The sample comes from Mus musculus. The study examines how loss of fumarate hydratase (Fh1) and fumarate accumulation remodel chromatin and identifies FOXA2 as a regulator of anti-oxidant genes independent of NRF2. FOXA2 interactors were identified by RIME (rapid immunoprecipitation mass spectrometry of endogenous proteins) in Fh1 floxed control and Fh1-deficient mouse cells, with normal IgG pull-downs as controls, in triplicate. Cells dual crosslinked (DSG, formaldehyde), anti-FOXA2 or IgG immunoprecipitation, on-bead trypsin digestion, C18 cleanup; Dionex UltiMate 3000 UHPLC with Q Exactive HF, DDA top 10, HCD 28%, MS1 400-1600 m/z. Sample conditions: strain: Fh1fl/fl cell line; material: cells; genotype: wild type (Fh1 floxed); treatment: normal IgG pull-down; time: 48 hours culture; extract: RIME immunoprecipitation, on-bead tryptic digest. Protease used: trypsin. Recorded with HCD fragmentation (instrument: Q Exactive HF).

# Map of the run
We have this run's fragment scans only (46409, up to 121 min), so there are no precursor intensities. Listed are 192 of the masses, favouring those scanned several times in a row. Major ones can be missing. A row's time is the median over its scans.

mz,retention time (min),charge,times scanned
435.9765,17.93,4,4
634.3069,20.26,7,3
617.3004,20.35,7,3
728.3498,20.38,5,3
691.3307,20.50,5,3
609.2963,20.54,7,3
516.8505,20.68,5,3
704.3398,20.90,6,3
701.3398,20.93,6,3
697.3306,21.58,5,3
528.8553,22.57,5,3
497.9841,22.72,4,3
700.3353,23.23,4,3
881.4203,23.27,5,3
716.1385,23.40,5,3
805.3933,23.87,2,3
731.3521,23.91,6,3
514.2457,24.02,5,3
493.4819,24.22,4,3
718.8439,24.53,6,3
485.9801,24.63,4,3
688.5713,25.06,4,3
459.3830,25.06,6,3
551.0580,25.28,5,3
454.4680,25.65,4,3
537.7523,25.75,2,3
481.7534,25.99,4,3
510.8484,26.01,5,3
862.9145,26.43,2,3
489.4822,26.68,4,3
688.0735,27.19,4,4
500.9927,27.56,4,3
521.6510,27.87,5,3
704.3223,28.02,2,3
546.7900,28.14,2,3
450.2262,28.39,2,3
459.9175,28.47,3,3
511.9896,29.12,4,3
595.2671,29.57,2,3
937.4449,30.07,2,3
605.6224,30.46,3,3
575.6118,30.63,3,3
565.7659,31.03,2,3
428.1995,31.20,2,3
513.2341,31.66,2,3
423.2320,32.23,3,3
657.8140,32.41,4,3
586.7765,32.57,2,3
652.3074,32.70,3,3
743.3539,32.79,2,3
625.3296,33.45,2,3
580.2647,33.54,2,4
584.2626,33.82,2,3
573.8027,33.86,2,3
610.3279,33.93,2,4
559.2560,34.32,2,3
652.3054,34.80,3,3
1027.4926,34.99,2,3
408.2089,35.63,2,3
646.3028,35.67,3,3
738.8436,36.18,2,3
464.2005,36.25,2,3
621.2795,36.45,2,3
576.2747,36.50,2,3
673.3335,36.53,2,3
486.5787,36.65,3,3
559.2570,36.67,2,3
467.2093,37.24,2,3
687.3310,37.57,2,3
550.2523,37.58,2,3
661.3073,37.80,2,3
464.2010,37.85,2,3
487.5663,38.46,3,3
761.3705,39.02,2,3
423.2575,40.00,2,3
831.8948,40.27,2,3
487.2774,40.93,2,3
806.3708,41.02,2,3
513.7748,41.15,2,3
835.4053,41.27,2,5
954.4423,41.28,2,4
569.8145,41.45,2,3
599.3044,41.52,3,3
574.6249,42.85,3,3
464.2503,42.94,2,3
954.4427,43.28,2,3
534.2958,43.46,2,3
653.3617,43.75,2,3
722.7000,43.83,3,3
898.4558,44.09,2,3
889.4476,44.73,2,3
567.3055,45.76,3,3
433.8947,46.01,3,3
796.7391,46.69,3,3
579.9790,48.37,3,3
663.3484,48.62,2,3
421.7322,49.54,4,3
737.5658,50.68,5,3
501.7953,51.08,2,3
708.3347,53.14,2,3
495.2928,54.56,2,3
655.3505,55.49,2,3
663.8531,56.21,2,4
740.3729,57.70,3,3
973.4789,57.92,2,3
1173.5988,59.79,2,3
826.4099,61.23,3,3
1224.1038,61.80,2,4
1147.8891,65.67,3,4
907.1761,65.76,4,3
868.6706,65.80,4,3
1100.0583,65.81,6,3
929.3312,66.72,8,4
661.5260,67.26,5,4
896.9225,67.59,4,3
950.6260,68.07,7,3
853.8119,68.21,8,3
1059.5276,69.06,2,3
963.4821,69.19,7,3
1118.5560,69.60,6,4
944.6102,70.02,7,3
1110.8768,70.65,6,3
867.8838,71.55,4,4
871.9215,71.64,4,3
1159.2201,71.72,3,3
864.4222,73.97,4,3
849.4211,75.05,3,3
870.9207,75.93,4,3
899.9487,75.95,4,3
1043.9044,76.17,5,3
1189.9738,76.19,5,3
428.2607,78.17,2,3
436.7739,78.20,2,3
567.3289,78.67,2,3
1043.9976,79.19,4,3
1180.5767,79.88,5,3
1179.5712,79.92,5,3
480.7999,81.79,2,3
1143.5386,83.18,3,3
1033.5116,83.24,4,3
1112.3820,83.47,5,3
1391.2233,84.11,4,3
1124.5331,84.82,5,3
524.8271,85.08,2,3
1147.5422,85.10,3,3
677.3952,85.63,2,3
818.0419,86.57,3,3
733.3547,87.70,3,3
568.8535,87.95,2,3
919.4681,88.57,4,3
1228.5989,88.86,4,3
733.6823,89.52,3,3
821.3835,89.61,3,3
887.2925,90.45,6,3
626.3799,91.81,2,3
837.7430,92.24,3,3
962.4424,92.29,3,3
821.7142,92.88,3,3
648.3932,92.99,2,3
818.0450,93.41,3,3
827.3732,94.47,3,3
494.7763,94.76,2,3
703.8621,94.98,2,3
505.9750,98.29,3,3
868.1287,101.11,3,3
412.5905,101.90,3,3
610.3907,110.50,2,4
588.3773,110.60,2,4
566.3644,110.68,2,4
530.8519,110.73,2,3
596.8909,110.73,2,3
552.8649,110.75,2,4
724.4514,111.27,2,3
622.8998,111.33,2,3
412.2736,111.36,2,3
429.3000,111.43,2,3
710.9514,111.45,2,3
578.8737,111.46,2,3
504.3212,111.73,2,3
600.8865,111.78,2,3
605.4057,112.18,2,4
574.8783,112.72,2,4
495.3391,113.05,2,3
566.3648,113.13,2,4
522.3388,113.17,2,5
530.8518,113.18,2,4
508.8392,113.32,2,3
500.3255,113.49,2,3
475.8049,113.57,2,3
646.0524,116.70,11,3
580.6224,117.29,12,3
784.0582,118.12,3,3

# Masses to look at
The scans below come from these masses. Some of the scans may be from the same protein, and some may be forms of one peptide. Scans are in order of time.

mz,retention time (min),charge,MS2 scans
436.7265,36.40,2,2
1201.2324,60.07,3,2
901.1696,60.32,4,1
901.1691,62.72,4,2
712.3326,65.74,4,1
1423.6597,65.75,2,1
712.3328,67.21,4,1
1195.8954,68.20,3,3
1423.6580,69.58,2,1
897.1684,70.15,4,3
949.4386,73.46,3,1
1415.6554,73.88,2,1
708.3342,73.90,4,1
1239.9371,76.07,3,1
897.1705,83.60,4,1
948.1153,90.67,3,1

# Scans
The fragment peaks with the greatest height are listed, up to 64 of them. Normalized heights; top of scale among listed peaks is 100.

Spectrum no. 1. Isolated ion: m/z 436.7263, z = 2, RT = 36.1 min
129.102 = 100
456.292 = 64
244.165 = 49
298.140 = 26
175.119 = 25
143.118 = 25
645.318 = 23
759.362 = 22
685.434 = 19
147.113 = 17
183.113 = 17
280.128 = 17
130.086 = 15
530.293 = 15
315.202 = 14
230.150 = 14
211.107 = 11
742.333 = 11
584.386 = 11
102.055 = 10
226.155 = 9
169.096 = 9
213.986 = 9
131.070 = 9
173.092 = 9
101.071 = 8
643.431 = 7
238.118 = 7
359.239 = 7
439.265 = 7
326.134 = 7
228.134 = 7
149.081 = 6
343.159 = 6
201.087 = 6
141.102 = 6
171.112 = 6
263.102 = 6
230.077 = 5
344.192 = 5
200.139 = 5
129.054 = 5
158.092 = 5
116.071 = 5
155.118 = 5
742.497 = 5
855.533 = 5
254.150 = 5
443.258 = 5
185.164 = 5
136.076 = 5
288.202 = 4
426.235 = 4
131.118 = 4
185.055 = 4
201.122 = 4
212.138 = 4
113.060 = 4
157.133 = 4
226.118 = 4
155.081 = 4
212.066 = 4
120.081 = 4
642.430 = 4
Suggested sequence: LNDSQAPK, 0.99
Ions assigned: y1 = 147.113, y2 = 244.165, y3 = 315.202, y4 = 443.258, y5 = 530.293, y6 = 645.318, y7 = 759.362, b2 = 228.134, b3 = 343.159, y1-H2O = 129.102, y1-NH3 = 130.086, y2-H2O = 226.155, y4-NH3 = 426.235, y7-NH3 = 742.333, b2-NH3 = 211.107, b3-NH3 = 326.134, a2 = 200.139, imm. Q = 101.071

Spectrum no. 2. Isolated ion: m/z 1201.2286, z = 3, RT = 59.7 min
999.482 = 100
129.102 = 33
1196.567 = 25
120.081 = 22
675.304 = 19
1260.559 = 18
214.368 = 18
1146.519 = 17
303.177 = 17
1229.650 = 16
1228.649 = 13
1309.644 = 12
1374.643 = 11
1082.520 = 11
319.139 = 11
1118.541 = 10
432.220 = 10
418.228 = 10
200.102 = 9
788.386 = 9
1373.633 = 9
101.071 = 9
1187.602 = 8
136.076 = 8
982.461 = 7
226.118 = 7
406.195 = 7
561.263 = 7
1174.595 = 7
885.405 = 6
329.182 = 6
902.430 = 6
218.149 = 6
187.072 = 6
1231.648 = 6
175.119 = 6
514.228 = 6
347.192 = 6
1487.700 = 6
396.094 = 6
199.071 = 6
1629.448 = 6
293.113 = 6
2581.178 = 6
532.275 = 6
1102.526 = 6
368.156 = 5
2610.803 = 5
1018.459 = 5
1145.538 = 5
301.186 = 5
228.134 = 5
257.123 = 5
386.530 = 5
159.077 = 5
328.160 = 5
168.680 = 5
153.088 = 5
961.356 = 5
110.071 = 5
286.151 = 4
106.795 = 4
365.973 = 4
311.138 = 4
Suggested sequence: ADAQQNKFN(+0.98)KDQQSAFYEILNM(+15.99)PNLNEEQR with an M+1 precursor, 0.50; else ADAQQNKFN(+0.98)KDQQ(+0.98)SAFYEILNM(+15.99)PNLNEEQR, 0.15; else ADAQQNKFN(+0.98)KDQ(+0.98)QSAFYEILNM(+15.99)PNLNEEQR, 0.15
Ions assigned (best match): y1 = 175.119, y2 = 303.177, y3 = 432.220, y4 = 561.263, y5 = 675.304, y6 = 788.386, y7 = 902.430, y8 = 999.482, y9 = 1146.519, y10 = 1260.559, y11 = 1373.633, b2 = 187.072, b5 = 514.228, b9 = 1018.459, y2-NH3 = 286.151, y8-NH3 = 982.461, y9-CH4SO = 1082.520, y10-CH4SO = 1196.567, y11-CH4SO = 1309.644, b4-H2O = 368.156, a2 = 159.077, internal AQ = 200.102, internal LN = 228.134, internal QQ = 257.123, internal YE = 293.113, internal FY = 311.138, internal AQQ = 328.160, internal YEI = 406.195, imm. Q = 101.071, imm. F = 120.081, imm. Y = 136.076, y11+i = 1374.643

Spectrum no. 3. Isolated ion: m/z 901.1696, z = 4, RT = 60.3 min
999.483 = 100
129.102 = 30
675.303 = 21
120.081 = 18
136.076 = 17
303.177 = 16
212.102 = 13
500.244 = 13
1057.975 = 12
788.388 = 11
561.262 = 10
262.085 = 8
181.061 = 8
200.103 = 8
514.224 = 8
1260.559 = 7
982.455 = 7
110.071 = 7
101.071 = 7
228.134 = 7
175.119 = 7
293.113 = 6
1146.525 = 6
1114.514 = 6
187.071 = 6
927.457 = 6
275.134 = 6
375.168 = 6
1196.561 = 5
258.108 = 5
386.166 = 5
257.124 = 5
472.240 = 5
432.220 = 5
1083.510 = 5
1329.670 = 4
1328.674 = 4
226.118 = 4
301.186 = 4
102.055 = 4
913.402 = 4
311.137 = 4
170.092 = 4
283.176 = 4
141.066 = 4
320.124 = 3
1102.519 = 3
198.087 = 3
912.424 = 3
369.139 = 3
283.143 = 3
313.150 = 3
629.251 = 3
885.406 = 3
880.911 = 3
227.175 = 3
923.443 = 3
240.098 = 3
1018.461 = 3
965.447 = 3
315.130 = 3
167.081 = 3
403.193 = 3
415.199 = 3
Suggested sequence: ADAQQN(+0.98)KFNKDQQSAFYEILNM(+15.99)PNLNEEQR with an M+1 precursor, 0.85
Ions assigned: y1 = 175.119, y2 = 303.177, y3 = 432.220, y4 = 561.262, y5 = 675.303, y6 = 788.388, y8 = 999.483, y8^2 = 500.244, y9 = 1146.525, y10 = 1260.559, b2 = 187.071, b3 = 258.108, b4 = 386.166, b5 = 514.224, b6 = 629.251, b9 = 1018.461, b18^2 = 1057.975, b19^2 = 1114.514, y7-NH3 = 885.406, y8-NH3 = 982.455, y10-CH4SO = 1196.561, y14-H2O^2 = 880.911, b3-H2O = 240.098, b4-NH3 = 369.139, internal AQ = 200.103, internal PN = 212.102, internal IL = 227.175, internal LN = 228.134, internal QQ = 257.124, internal NM(+15.99) = 262.085, internal FY-CO = 283.143, internal YE = 293.113, internal FY = 311.137, internal DAQ = 315.130, internal LNM(+15.99) = 375.168, imm. Q = 101.071, imm. E = 102.055, imm. F = 120.081, imm. Y = 136.076

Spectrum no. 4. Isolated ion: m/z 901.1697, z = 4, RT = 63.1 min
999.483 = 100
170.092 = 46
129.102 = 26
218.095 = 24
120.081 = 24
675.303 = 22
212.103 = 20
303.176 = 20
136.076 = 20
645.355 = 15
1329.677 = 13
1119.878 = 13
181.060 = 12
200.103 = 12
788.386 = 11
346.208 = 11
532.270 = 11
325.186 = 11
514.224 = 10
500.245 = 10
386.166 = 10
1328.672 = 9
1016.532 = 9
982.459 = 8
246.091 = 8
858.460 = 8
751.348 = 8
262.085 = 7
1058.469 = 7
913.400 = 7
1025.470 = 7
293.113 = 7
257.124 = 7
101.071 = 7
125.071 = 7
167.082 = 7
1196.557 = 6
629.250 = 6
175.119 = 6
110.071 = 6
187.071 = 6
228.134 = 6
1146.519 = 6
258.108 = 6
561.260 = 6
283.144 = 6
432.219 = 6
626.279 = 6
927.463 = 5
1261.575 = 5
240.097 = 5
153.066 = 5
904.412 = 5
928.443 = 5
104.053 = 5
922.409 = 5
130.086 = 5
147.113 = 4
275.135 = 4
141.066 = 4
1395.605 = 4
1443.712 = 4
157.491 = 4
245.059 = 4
Suggested sequence: ADAQQN(+0.98)KFNKDQQSAFYEILNM(+15.99)PNLNEEQR with an M+1 precursor, 0.30; else ADAQQN(+0.98)KFNKDQQ(+0.98)SAFYEILNM(+15.99)PNLNEEQR, 0.20; else ADAQQN(+0.98)KFNKDQ(+0.98)QSAFYEILNM(+15.99)PNLNEEQR, 0.15; else ADAQQN(+0.98)KFNKDQQSAFYEILN(+0.98)M(+15.99)PNLNEEQR, 0.10
Ions assigned (best match): y1 = 175.119, y2 = 303.176, y3 = 432.219, y4 = 561.260, y5 = 675.303, y6 = 788.386, y8 = 999.483, y8^2 = 500.245, y9 = 1146.519, b2 = 187.071, b3 = 258.108, b4 = 386.166, b5 = 514.224, b6 = 629.250, b8 = 904.412, b11 = 1261.575, y8-NH3 = 982.459, y10-CH4SO = 1196.557, b3-H2O = 240.097, internal AQ = 200.103, internal PN = 212.103, internal LN = 228.134, internal QQ = 257.124, internal NM(+15.99) = 262.085, internal YE = 293.113, internal PNL = 325.186, imm. Q = 101.071, imm. M = 104.053, imm. F = 120.081, imm. Y = 136.076

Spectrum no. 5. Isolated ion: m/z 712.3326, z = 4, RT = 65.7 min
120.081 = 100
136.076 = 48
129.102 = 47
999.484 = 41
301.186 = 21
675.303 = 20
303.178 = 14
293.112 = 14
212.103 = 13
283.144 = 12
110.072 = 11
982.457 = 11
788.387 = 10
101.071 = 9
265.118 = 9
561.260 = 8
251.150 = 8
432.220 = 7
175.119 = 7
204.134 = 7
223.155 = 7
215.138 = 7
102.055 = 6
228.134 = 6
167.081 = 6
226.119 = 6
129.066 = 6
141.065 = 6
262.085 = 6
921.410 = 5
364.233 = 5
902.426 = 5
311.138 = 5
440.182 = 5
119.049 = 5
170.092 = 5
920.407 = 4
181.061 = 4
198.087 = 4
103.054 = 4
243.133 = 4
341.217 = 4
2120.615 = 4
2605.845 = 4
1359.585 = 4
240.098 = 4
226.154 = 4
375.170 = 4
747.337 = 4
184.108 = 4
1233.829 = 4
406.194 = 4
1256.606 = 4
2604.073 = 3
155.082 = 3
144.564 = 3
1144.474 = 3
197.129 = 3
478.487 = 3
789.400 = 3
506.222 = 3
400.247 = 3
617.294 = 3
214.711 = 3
Suggested sequence: FN(+0.98)KDQQSAFYEILNM(+15.99)PNLNEEQR with an M+1 precursor, 0.85; else FN(+0.98)KDQQSAFYEILN(+0.98)M(+15.99)PNLNEEQR, 0.05
Ions assigned (best match): y1 = 175.119, y2 = 303.178, y3 = 432.220, y4 = 561.260, y5 = 675.303, y6 = 788.387, y7 = 902.426, y8 = 999.484, b4 = 506.222, b8 = 920.407, b11 = 1359.585, y8-NH3 = 982.457, internal PN-CO = 184.108, internal PN = 212.103, internal EI-CO = 215.138, internal LN = 228.134, internal EI = 243.133, internal NM(+15.99) = 262.085, internal YE-CO = 265.118, internal FY-CO = 283.144, internal YE = 293.112, internal FY = 311.138, internal ILN = 341.217, internal LNM(+15.99) = 375.170, internal YEI = 406.194, internal FYE = 440.182, imm. Q = 101.071, imm. E = 102.055, imm. F = 120.081, imm. Y = 136.076, b8+i = 921.410

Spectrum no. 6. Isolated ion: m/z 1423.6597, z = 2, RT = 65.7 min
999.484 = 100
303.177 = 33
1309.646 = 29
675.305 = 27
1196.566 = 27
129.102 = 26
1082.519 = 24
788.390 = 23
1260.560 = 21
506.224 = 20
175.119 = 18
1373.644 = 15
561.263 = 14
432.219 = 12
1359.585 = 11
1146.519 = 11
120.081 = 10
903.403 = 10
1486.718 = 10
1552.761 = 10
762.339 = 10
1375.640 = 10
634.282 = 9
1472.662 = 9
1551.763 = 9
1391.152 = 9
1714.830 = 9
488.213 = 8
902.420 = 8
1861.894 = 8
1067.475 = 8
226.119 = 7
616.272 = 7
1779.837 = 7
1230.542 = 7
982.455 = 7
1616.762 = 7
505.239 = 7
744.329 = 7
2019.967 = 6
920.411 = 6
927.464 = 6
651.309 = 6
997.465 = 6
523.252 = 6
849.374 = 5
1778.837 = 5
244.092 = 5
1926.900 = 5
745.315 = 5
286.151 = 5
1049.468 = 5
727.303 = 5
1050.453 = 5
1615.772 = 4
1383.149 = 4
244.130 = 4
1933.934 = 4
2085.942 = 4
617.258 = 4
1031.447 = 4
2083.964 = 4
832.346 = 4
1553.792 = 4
Suggested sequence: FN(+0.98)KDQQSAFYEILNM(+15.99)PNLNEEQR with an M+1 precursor, 0.90
Ions assigned: y1 = 175.119, y2 = 303.177, y3 = 432.219, y4 = 561.263, y5 = 675.305, y6 = 788.390, y8 = 999.484, y9 = 1146.519, y10 = 1260.560, y11 = 1373.644, y12 = 1486.718, y13 = 1615.772, y14 = 1778.837, y17 = 2083.964, b4 = 506.224, b5 = 634.282, b6 = 762.339, b7 = 849.374, b8 = 920.411, b9 = 1067.475, b10 = 1230.542, b11 = 1359.585, b12 = 1472.662, y2-NH3 = 286.151, y8-NH3 = 982.455, y9-CH4SO = 1082.519, y10-CH4SO = 1196.566, y11-CH4SO = 1309.646, y14-CH4SO = 1714.830, y15-CH4SO = 1861.894, y17-CH4SO = 2019.967, b4-H2O = 488.213, b5-H2O = 616.272, b5-NH3 = 617.258, b6-H2O = 744.329, b6-NH3 = 745.315, b7-NH3 = 832.346, b9-H2O = 1049.468, b9-NH3 = 1050.453, precursor-CH4SO^2 = 1391.152, internal DQ = 244.092, internal N(+0.98)K = 244.130, imm. F = 120.081, y13+i = 1616.762, y14+i = 1779.837

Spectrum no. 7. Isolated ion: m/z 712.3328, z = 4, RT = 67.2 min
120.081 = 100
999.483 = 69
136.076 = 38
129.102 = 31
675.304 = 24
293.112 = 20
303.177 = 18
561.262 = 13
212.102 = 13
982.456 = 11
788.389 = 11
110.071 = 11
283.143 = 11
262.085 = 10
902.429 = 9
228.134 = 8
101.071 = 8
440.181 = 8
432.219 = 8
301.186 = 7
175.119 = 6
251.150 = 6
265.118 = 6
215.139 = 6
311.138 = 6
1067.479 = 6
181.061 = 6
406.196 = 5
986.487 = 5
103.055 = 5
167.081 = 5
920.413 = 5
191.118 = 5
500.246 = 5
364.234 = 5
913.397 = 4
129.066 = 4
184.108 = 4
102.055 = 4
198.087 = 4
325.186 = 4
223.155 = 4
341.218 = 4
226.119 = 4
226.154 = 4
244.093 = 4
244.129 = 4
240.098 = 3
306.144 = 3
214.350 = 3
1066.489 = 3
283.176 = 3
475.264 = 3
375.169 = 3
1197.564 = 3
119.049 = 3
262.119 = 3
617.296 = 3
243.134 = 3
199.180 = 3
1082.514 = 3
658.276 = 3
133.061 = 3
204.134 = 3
Suggested sequence: FNKDQQ(+0.98)SAFYEILNM(+15.99)PNLNEEQR with an M+1 precursor, 0.75
Ions assigned: y1 = 175.119, y2 = 303.177, y3 = 432.219, y4 = 561.262, y5 = 675.304, y6 = 788.389, y7 = 902.429, y8 = 999.483, y8^2 = 500.246, b2 = 262.119, b8 = 920.413, b9 = 1067.479, y5-NH3 = 658.276, y8-NH3 = 982.456, y9-CH4SO = 1082.514, internal PN-CO = 184.108, internal PN = 212.102, internal EI-CO = 215.139, internal LN = 228.134, internal EI = 243.134, internal DQ = 244.093, internal KD = 244.129, internal NM(+15.99) = 262.085, internal YE-CO = 265.118, internal FY-CO = 283.143, internal YE = 293.112, internal SAF = 306.144, internal FY = 311.138, internal PNL = 325.186, internal ILN = 341.218, internal LNM(+15.99) = 375.169, internal YEI = 406.196, internal FYE = 440.181, imm. Q = 101.071, imm. E = 102.055, imm. F = 120.081, imm. Y = 136.076

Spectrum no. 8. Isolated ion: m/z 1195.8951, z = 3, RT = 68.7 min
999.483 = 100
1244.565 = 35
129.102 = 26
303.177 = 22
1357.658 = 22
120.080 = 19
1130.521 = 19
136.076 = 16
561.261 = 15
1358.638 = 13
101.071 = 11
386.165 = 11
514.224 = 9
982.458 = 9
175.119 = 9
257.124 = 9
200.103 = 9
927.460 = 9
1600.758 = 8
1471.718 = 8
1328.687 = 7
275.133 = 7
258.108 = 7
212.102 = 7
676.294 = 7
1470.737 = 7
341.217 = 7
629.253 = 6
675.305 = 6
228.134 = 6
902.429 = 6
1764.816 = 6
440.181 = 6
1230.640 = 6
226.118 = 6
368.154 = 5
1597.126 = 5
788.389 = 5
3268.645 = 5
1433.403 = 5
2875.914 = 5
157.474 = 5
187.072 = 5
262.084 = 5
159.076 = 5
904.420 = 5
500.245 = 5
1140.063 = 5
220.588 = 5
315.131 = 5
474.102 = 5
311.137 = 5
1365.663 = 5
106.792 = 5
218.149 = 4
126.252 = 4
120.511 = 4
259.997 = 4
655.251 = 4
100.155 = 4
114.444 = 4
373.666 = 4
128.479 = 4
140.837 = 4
Suggested sequence: ADAQQN(+0.98)KFNKDQQSAFYEILNMPNLNEEQR with an M+1 precursor, 0.50; else ADAQQN(+0.98)KFN(+0.98)KDQQSAFYEILNMPNLNEEQR, 0.15; else ADAQQN(+0.98)KFNKDQQ(+0.98)SAFYEILNMPNLNEEQR, 0.10; else ADAQQN(+0.98)KFNKDQ(+0.98)QSAFYEILNMPNLNEEQR, 0.10
Ions assigned (best match): y1 = 175.119, y2 = 303.177, y4 = 561.261, y5 = 675.305, y6 = 788.389, y7 = 902.429, y8 = 999.483, y8^2 = 500.245, y9 = 1130.521, y10 = 1244.565, y11 = 1357.658, y12 = 1470.737, b2 = 187.072, b3 = 258.108, b4 = 386.165, b5 = 514.224, b6 = 629.253, b8 = 904.420, y8-NH3 = 982.458, b4-H2O = 368.154, a2 = 159.076, internal AQ = 200.103, internal PN = 212.102, internal LN = 228.134, internal QQ = 257.124, internal FY = 311.137, internal DAQ = 315.131, internal ILN = 341.217, internal FYE = 440.181, imm. Q = 101.071, imm. F = 120.080, imm. Y = 136.076

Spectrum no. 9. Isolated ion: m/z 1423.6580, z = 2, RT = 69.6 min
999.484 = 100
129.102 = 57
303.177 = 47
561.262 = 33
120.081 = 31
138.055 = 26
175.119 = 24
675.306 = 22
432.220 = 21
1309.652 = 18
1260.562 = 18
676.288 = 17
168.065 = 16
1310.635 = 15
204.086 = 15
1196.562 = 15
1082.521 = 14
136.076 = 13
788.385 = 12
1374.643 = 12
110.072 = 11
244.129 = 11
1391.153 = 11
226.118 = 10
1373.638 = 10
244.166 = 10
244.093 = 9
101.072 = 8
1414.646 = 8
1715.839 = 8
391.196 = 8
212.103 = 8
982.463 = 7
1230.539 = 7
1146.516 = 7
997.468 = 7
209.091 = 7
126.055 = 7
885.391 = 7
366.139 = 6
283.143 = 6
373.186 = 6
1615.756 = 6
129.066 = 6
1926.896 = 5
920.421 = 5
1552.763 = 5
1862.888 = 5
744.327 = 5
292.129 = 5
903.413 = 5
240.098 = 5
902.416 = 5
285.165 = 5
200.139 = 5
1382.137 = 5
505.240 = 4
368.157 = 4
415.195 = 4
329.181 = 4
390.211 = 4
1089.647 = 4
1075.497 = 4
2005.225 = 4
Suggested sequence: FNKDQ(+0.98)QSAFYEILNM(+15.99)PNLNEEQR with an M+1 precursor, 0.90
Ions assigned: y1 = 175.119, y2 = 303.177, y3 = 432.220, y4 = 561.262, y5 = 675.306, y6 = 788.385, y8 = 999.484, y9 = 1146.516, y10 = 1260.562, y11 = 1373.638, y13 = 1615.756, b3 = 390.211, b4 = 505.240, b10 = 1230.539, y2-H2O = 285.165, y3-NH3 = 415.195, y8-NH3 = 982.463, y9-CH4SO = 1082.521, y10-CH4SO = 1196.562, y11-CH4SO = 1309.652, b3-NH3 = 373.186, b6-H2O = 744.327, precursor-CH4SO^2 = 1391.153, precursor-NH3^2 = 1414.646, internal PN = 212.103, internal NE = 244.093, internal KD = 244.129, imm. Q = 101.072, imm. F = 120.081, imm. Y = 136.076, y11+i = 1374.643

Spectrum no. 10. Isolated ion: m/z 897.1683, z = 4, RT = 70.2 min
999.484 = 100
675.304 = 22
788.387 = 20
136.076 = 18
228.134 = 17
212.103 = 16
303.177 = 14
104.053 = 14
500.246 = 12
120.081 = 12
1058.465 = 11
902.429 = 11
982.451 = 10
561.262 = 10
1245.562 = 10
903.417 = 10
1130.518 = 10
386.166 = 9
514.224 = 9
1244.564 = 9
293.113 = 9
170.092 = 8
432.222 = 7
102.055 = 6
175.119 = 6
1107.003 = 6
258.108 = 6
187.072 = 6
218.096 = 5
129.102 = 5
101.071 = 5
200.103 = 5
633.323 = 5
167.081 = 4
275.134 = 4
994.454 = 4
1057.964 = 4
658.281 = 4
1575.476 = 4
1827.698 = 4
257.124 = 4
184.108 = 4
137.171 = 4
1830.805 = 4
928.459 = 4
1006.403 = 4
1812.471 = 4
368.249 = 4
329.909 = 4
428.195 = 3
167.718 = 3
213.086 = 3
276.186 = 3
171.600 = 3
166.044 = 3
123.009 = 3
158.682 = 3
Suggested sequence: ADAQQN(+0.98)KFN(+0.98)KDQQSAFYEILNMPNLNEEQR, 0.15; else ADAQQNKFN(+0.98)KDQQ(+0.98)SAFYEILNMPNLNEEQR, 0.15; else ADAQQNKFN(+0.98)KDQ(+0.98)QSAFYEILNMPNLNEEQR, 0.10; else ADAQQNKFN(+0.98)KDQQSAFYEILNMPNLNEEQR with an M+1 precursor, 0.10
Ions assigned (best match): y1 = 175.119, y2 = 303.177, y3 = 432.222, y4 = 561.262, y5 = 675.304, y6 = 788.387, y7 = 902.429, y8 = 999.484, y8^2 = 500.246, y9 = 1130.518, y10 = 1244.564, b2 = 187.072, b3 = 258.108, b4 = 386.166, b5 = 514.224, b18^2 = 1058.465, y5-NH3 = 658.281, y8-NH3 = 982.451, internal PN-CO = 184.108, internal AQ = 200.103, internal PN = 212.103, internal LN = 228.134, internal QQ = 257.124, internal YE = 293.113, imm. Q = 101.071, imm. E = 102.055, imm. M = 104.053, imm. F = 120.081, imm. Y = 136.076, y10+i = 1245.562

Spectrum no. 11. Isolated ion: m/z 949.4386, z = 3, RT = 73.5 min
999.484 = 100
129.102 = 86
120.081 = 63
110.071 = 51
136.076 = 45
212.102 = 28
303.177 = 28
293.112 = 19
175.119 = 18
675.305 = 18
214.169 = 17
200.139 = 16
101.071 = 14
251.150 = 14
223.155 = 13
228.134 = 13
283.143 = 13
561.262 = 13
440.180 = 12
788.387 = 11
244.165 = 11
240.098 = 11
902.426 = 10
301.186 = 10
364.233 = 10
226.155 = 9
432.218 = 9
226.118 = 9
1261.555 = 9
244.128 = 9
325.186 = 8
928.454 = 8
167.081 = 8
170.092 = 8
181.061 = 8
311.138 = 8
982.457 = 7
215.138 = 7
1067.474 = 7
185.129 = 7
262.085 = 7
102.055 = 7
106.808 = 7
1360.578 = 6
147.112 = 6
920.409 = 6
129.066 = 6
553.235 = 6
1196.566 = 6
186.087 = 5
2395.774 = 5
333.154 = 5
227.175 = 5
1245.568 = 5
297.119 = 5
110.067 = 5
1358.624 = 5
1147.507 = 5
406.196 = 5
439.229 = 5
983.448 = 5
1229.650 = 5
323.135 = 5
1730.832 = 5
Suggested sequence: FN(+0.98)KDQQSAFYEILN(+0.98)M(+15.99)PNLNEEQR, 0.50; else FN(+0.98)KDQQSAFYEILNM(+15.99)PNLNEEQR with an M+1 precursor, 0.15; else FNKDQQ(+0.98)SAFYEILN(+0.98)M(+15.99)PNLNEEQR, 0.15; else FNKDQ(+0.98)QSAFYEILN(+0.98)M(+15.99)PNLNEEQR, 0.15
Ions assigned (best match): y1 = 175.119, y2 = 303.177, y3 = 432.218, y4 = 561.262, y5 = 675.305, y6 = 788.387, y7 = 902.426, y8 = 999.484, y10 = 1261.555, b8 = 920.409, b9 = 1067.474, y8-NH3 = 982.457, internal PNL = 325.186, internal YEI = 406.196, internal PNLN = 439.229, internal FYE = 440.180, imm. Q = 101.071, imm. E = 102.055, imm. F = 120.081, imm. Y = 136.076

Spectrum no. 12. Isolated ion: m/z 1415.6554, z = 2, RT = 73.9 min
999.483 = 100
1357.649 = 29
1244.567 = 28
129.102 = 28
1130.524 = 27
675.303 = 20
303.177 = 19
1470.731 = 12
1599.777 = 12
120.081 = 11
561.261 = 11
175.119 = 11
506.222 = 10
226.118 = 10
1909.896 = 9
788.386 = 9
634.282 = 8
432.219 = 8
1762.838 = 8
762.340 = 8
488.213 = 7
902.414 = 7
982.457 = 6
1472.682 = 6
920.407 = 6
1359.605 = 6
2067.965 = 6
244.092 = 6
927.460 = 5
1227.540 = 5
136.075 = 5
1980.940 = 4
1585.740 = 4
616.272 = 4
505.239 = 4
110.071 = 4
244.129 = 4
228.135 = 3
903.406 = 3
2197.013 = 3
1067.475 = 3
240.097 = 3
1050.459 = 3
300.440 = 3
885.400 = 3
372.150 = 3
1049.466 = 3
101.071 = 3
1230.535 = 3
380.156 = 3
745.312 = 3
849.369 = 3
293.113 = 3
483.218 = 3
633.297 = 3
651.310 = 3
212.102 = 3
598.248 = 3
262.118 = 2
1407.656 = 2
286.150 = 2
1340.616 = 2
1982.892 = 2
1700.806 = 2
Suggested sequence: FNKDQQ(+0.98)SAFYEILNMPNLNEEQR with an M+1 precursor, 0.70; else FNKDQ(+0.98)QSAFYEILNMPNLNEEQR with an M+1 precursor, 0.20
Ions assigned (best match): y1 = 175.119, y2 = 303.177, y3 = 432.219, y4 = 561.261, y5 = 675.303, y6 = 788.386, y8 = 999.483, y9 = 1130.524, y10 = 1244.567, y11 = 1357.649, y12 = 1470.731, y13 = 1599.777, y14 = 1762.838, y15 = 1909.896, y16 = 1980.940, y17 = 2067.965, y18 = 2197.013, b2 = 262.118, b4 = 505.239, b5 = 633.297, b6 = 762.340, b7 = 849.369, b8 = 920.407, b9 = 1067.475, b10 = 1230.535, b13 = 1585.740, y2-NH3 = 286.150, y7-NH3 = 885.400, y8-NH3 = 982.457, y10-NH3 = 1227.540, y11-NH3 = 1340.616, b4-NH3 = 488.213, b5-NH3 = 616.272, b6-NH3 = 745.312, b9-H2O = 1049.466, internal PN = 212.102, internal LN = 228.135, internal DQ = 244.092, internal KD = 244.129, internal YE = 293.113, imm. Q = 101.071, imm. F = 120.081, imm. Y = 136.075

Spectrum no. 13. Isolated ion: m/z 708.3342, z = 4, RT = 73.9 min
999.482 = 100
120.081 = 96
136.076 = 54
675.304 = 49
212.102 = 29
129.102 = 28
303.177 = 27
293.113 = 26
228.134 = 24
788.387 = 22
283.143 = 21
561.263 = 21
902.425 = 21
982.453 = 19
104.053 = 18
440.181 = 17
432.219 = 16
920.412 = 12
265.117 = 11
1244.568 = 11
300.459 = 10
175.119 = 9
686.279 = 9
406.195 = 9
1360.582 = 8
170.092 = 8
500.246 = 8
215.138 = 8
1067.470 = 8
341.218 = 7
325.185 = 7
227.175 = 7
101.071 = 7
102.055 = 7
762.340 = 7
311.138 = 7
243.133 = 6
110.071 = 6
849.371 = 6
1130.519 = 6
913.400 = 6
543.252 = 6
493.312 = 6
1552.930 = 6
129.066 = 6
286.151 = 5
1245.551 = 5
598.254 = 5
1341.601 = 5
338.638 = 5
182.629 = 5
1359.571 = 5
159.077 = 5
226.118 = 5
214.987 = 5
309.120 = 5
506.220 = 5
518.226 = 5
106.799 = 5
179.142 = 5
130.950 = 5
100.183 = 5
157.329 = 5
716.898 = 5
Suggested sequence: FN(+0.98)KDQQSAFYEILNMPNLNEEQR with an M+1 precursor, 0.80; else FN(+0.98)KDQQSAFYEILN(+0.98)MPNLNEEQR, 0.05
Ions assigned (best match): y1 = 175.119, y2 = 303.177, y3 = 432.219, y4 = 561.263, y5 = 675.304, y6 = 788.387, y7 = 902.425, y8 = 999.482, y8^2 = 500.246, y9 = 1130.519, y10 = 1244.568, b4 = 506.220, b6 = 762.340, b7 = 849.371, b8 = 920.412, b9 = 1067.470, b11 = 1359.571, y2-NH3 = 286.151, y4-H2O = 543.252, y8-NH3 = 982.453, internal SA = 159.077, internal PN = 212.102, internal EI-CO = 215.138, internal IL = 227.175, internal LN = 228.134, internal EI = 243.133, internal YE-CO = 265.117, internal FY-CO = 283.143, internal YE = 293.113, internal FY = 311.138, internal PNL = 325.185, internal ILN = 341.218, internal YEI = 406.195, internal FYE = 440.181, imm. Q = 101.071, imm. E = 102.055, imm. M = 104.053, imm. F = 120.081, imm. Y = 136.076, b11+i = 1360.582

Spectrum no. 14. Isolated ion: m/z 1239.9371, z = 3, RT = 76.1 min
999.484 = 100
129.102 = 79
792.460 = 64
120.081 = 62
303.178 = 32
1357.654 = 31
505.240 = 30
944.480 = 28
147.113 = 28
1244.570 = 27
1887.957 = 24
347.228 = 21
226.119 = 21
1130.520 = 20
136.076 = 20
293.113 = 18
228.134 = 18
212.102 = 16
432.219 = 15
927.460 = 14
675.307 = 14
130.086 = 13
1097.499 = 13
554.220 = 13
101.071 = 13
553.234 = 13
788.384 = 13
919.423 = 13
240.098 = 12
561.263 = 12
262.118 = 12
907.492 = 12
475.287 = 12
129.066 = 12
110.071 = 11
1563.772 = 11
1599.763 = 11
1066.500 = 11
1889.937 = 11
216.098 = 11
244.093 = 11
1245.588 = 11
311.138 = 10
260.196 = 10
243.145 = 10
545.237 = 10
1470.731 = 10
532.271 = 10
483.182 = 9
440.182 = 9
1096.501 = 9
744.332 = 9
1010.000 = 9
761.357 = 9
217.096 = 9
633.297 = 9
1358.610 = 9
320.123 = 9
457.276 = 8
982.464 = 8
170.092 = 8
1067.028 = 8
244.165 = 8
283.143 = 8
Suggested sequence: FNKDQQSAFYEILNMPNLNEEQRN(+0.98)GFIQSLK with an M+1 precursor, 0.85
Ions assigned: y1 = 147.113, y2 = 260.196, y3 = 347.228, y4 = 475.287, y7 = 792.460, y8 = 907.492, y13 = 1563.772, y16 = 1887.957, y16^2 = 944.480, y17^2 = 1010.000, y18^2 = 1067.028, b2 = 262.118, b4 = 505.240, b5 = 633.297, b6 = 761.357, b8 = 919.423, b9 = 1066.500, b11 = 1358.610, y1-H2O = 129.102, y1-NH3 = 130.086, y4-H2O = 457.276, b6-NH3 = 744.332, internal N(+0.98)GF = 320.123, internal FYE = 440.182, imm. Q = 101.071, imm. F = 120.081, imm. Y = 136.076

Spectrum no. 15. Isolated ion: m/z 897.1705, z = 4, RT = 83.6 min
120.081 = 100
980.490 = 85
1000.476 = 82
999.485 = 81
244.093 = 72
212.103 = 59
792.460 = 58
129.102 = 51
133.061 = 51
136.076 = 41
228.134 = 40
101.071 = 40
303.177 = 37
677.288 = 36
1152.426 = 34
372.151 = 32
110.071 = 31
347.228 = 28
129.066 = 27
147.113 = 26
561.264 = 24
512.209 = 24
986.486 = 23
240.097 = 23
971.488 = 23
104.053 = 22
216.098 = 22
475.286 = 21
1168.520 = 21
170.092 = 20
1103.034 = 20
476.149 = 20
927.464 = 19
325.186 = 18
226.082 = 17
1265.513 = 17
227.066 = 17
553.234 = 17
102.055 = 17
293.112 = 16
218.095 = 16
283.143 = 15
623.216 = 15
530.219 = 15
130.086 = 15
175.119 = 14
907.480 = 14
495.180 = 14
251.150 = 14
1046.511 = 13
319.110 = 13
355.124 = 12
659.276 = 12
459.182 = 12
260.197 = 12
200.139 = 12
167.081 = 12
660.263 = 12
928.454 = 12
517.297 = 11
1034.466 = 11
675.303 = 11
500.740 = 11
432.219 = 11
Suggested sequence: unknown

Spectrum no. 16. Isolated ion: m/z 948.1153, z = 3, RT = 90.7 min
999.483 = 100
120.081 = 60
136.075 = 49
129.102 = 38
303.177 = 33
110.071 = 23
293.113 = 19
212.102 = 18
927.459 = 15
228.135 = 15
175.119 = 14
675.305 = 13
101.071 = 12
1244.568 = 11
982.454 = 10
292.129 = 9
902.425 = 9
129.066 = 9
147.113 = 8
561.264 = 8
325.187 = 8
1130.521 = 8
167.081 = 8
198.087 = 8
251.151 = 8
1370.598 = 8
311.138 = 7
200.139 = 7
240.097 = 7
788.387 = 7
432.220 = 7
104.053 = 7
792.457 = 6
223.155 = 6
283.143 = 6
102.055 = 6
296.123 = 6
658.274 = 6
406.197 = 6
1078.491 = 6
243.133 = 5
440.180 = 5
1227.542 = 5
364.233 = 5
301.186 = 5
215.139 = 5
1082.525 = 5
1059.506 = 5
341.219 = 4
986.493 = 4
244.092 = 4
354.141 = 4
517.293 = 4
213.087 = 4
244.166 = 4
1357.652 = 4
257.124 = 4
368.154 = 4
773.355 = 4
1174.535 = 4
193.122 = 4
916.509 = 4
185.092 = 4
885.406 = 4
Suggested sequence: FNK(+14.02)DQQSAFYEILNMPNLNEEQR, 0.95
Ions assigned: y1 = 175.119, y2 = 303.177, y3 = 432.220, y4 = 561.264, y5 = 675.305, y6 = 788.387, y7 = 902.425, y8 = 999.483, y9 = 1130.521, y10 = 1244.568, y11 = 1357.652, y5-NH3 = 658.274, y7-NH3 = 885.406, y8-NH3 = 982.454, y10-NH3 = 1227.542, internal LN-CO = 200.139, internal PN = 212.102, internal EI-CO = 215.139, internal LN = 228.135, internal EI = 243.133, internal DQ = 244.092, internal QQ = 257.124, internal FY-CO = 283.143, internal YE = 293.113, internal FY = 311.138, internal PNL = 325.187, internal ILN = 341.219, internal YEI = 406.197, internal FYE = 440.180, imm. Q = 101.071, imm. E = 102.055, imm. M = 104.053, imm. F = 120.081, imm. Y = 136.075

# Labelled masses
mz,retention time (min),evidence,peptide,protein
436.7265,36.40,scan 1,LNDSQAPK,"spa of Staphylococcus aureus, a contaminant"
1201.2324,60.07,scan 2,ADAQQNKFN(+0.98)KDQQSAFYEILNM(+15.99)PNLNEEQR with an M+1 precursor (modification uncertain),"spa of Staphylococcus aureus, a contaminant"
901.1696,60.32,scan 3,ADAQQN(+0.98)KFNKDQQSAFYEILNM(+15.99)PNLNEEQR with an M+1 precursor,"spa of Staphylococcus aureus, a contaminant"
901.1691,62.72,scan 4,ADAQQN(+0.98)KFNKDQQSAFYEILNM(+15.99)PNLNEEQR with an M+1 precursor (only a guess),"spa of Staphylococcus aureus, a contaminant, if the peptide is right"
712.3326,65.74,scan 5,FN(+0.98)KDQQSAFYEILNM(+15.99)PNLNEEQR with an M+1 precursor,"spa of Staphylococcus aureus, a contaminant"
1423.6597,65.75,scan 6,FN(+0.98)KDQQSAFYEILNM(+15.99)PNLNEEQR with an M+1 precursor,"spa of Staphylococcus aureus, a contaminant"
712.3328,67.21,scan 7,FNKDQQ(+0.98)SAFYEILNM(+15.99)PNLNEEQR with an M+1 precursor (uncertain),"spa of Staphylococcus aureus, a contaminant, if the peptide is right"
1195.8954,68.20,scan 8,ADAQQN(+0.98)KFNKDQQSAFYEILNMPNLNEEQR with an M+1 precursor (modification uncertain),"spa of Staphylococcus aureus, a contaminant"
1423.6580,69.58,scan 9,FNKDQ(+0.98)QSAFYEILNM(+15.99)PNLNEEQR with an M+1 precursor,"spa of Staphylococcus aureus, a contaminant"
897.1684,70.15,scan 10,ADAQQN(+0.98)KFN(+0.98)KDQQSAFYEILNMPNLNEEQR (only a guess),"spa of Staphylococcus aureus, a contaminant, if the peptide is right"
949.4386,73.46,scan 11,FN(+0.98)KDQQSAFYEILN(+0.98)M(+15.99)PNLNEEQR (modification uncertain),"spa of Staphylococcus aureus, a contaminant"
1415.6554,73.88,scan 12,FNKDQQ(+0.98)SAFYEILNMPNLNEEQR with an M+1 precursor (uncertain),"spa of Staphylococcus aureus, a contaminant"
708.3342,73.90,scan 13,FN(+0.98)KDQQSAFYEILNMPNLNEEQR with an M+1 precursor (uncertain),"spa of Staphylococcus aureus, a contaminant"
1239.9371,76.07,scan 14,FNKDQQSAFYEILNMPNLNEEQRN(+0.98)GFIQSLK with an M+1 precursor,"spa of Staphylococcus aureus, a contaminant"
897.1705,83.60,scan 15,unlabelled,-
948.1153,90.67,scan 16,FNK(+14.02)DQQSAFYEILNMPNLNEEQR,"spa of Staphylococcus aureus, a contaminant"

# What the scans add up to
- Scans 1, 2, 3, 5, 6, 8, 9, 11, 12, 13, 14 and 16: 4 peptides of Immunoglobulin G-binding protein A (spa, P38507, Staphylococcus aureus), a common contaminant. These scans cover residues 85-130 of its 508 residues. Scans 4, 7 and 10 may belong here too.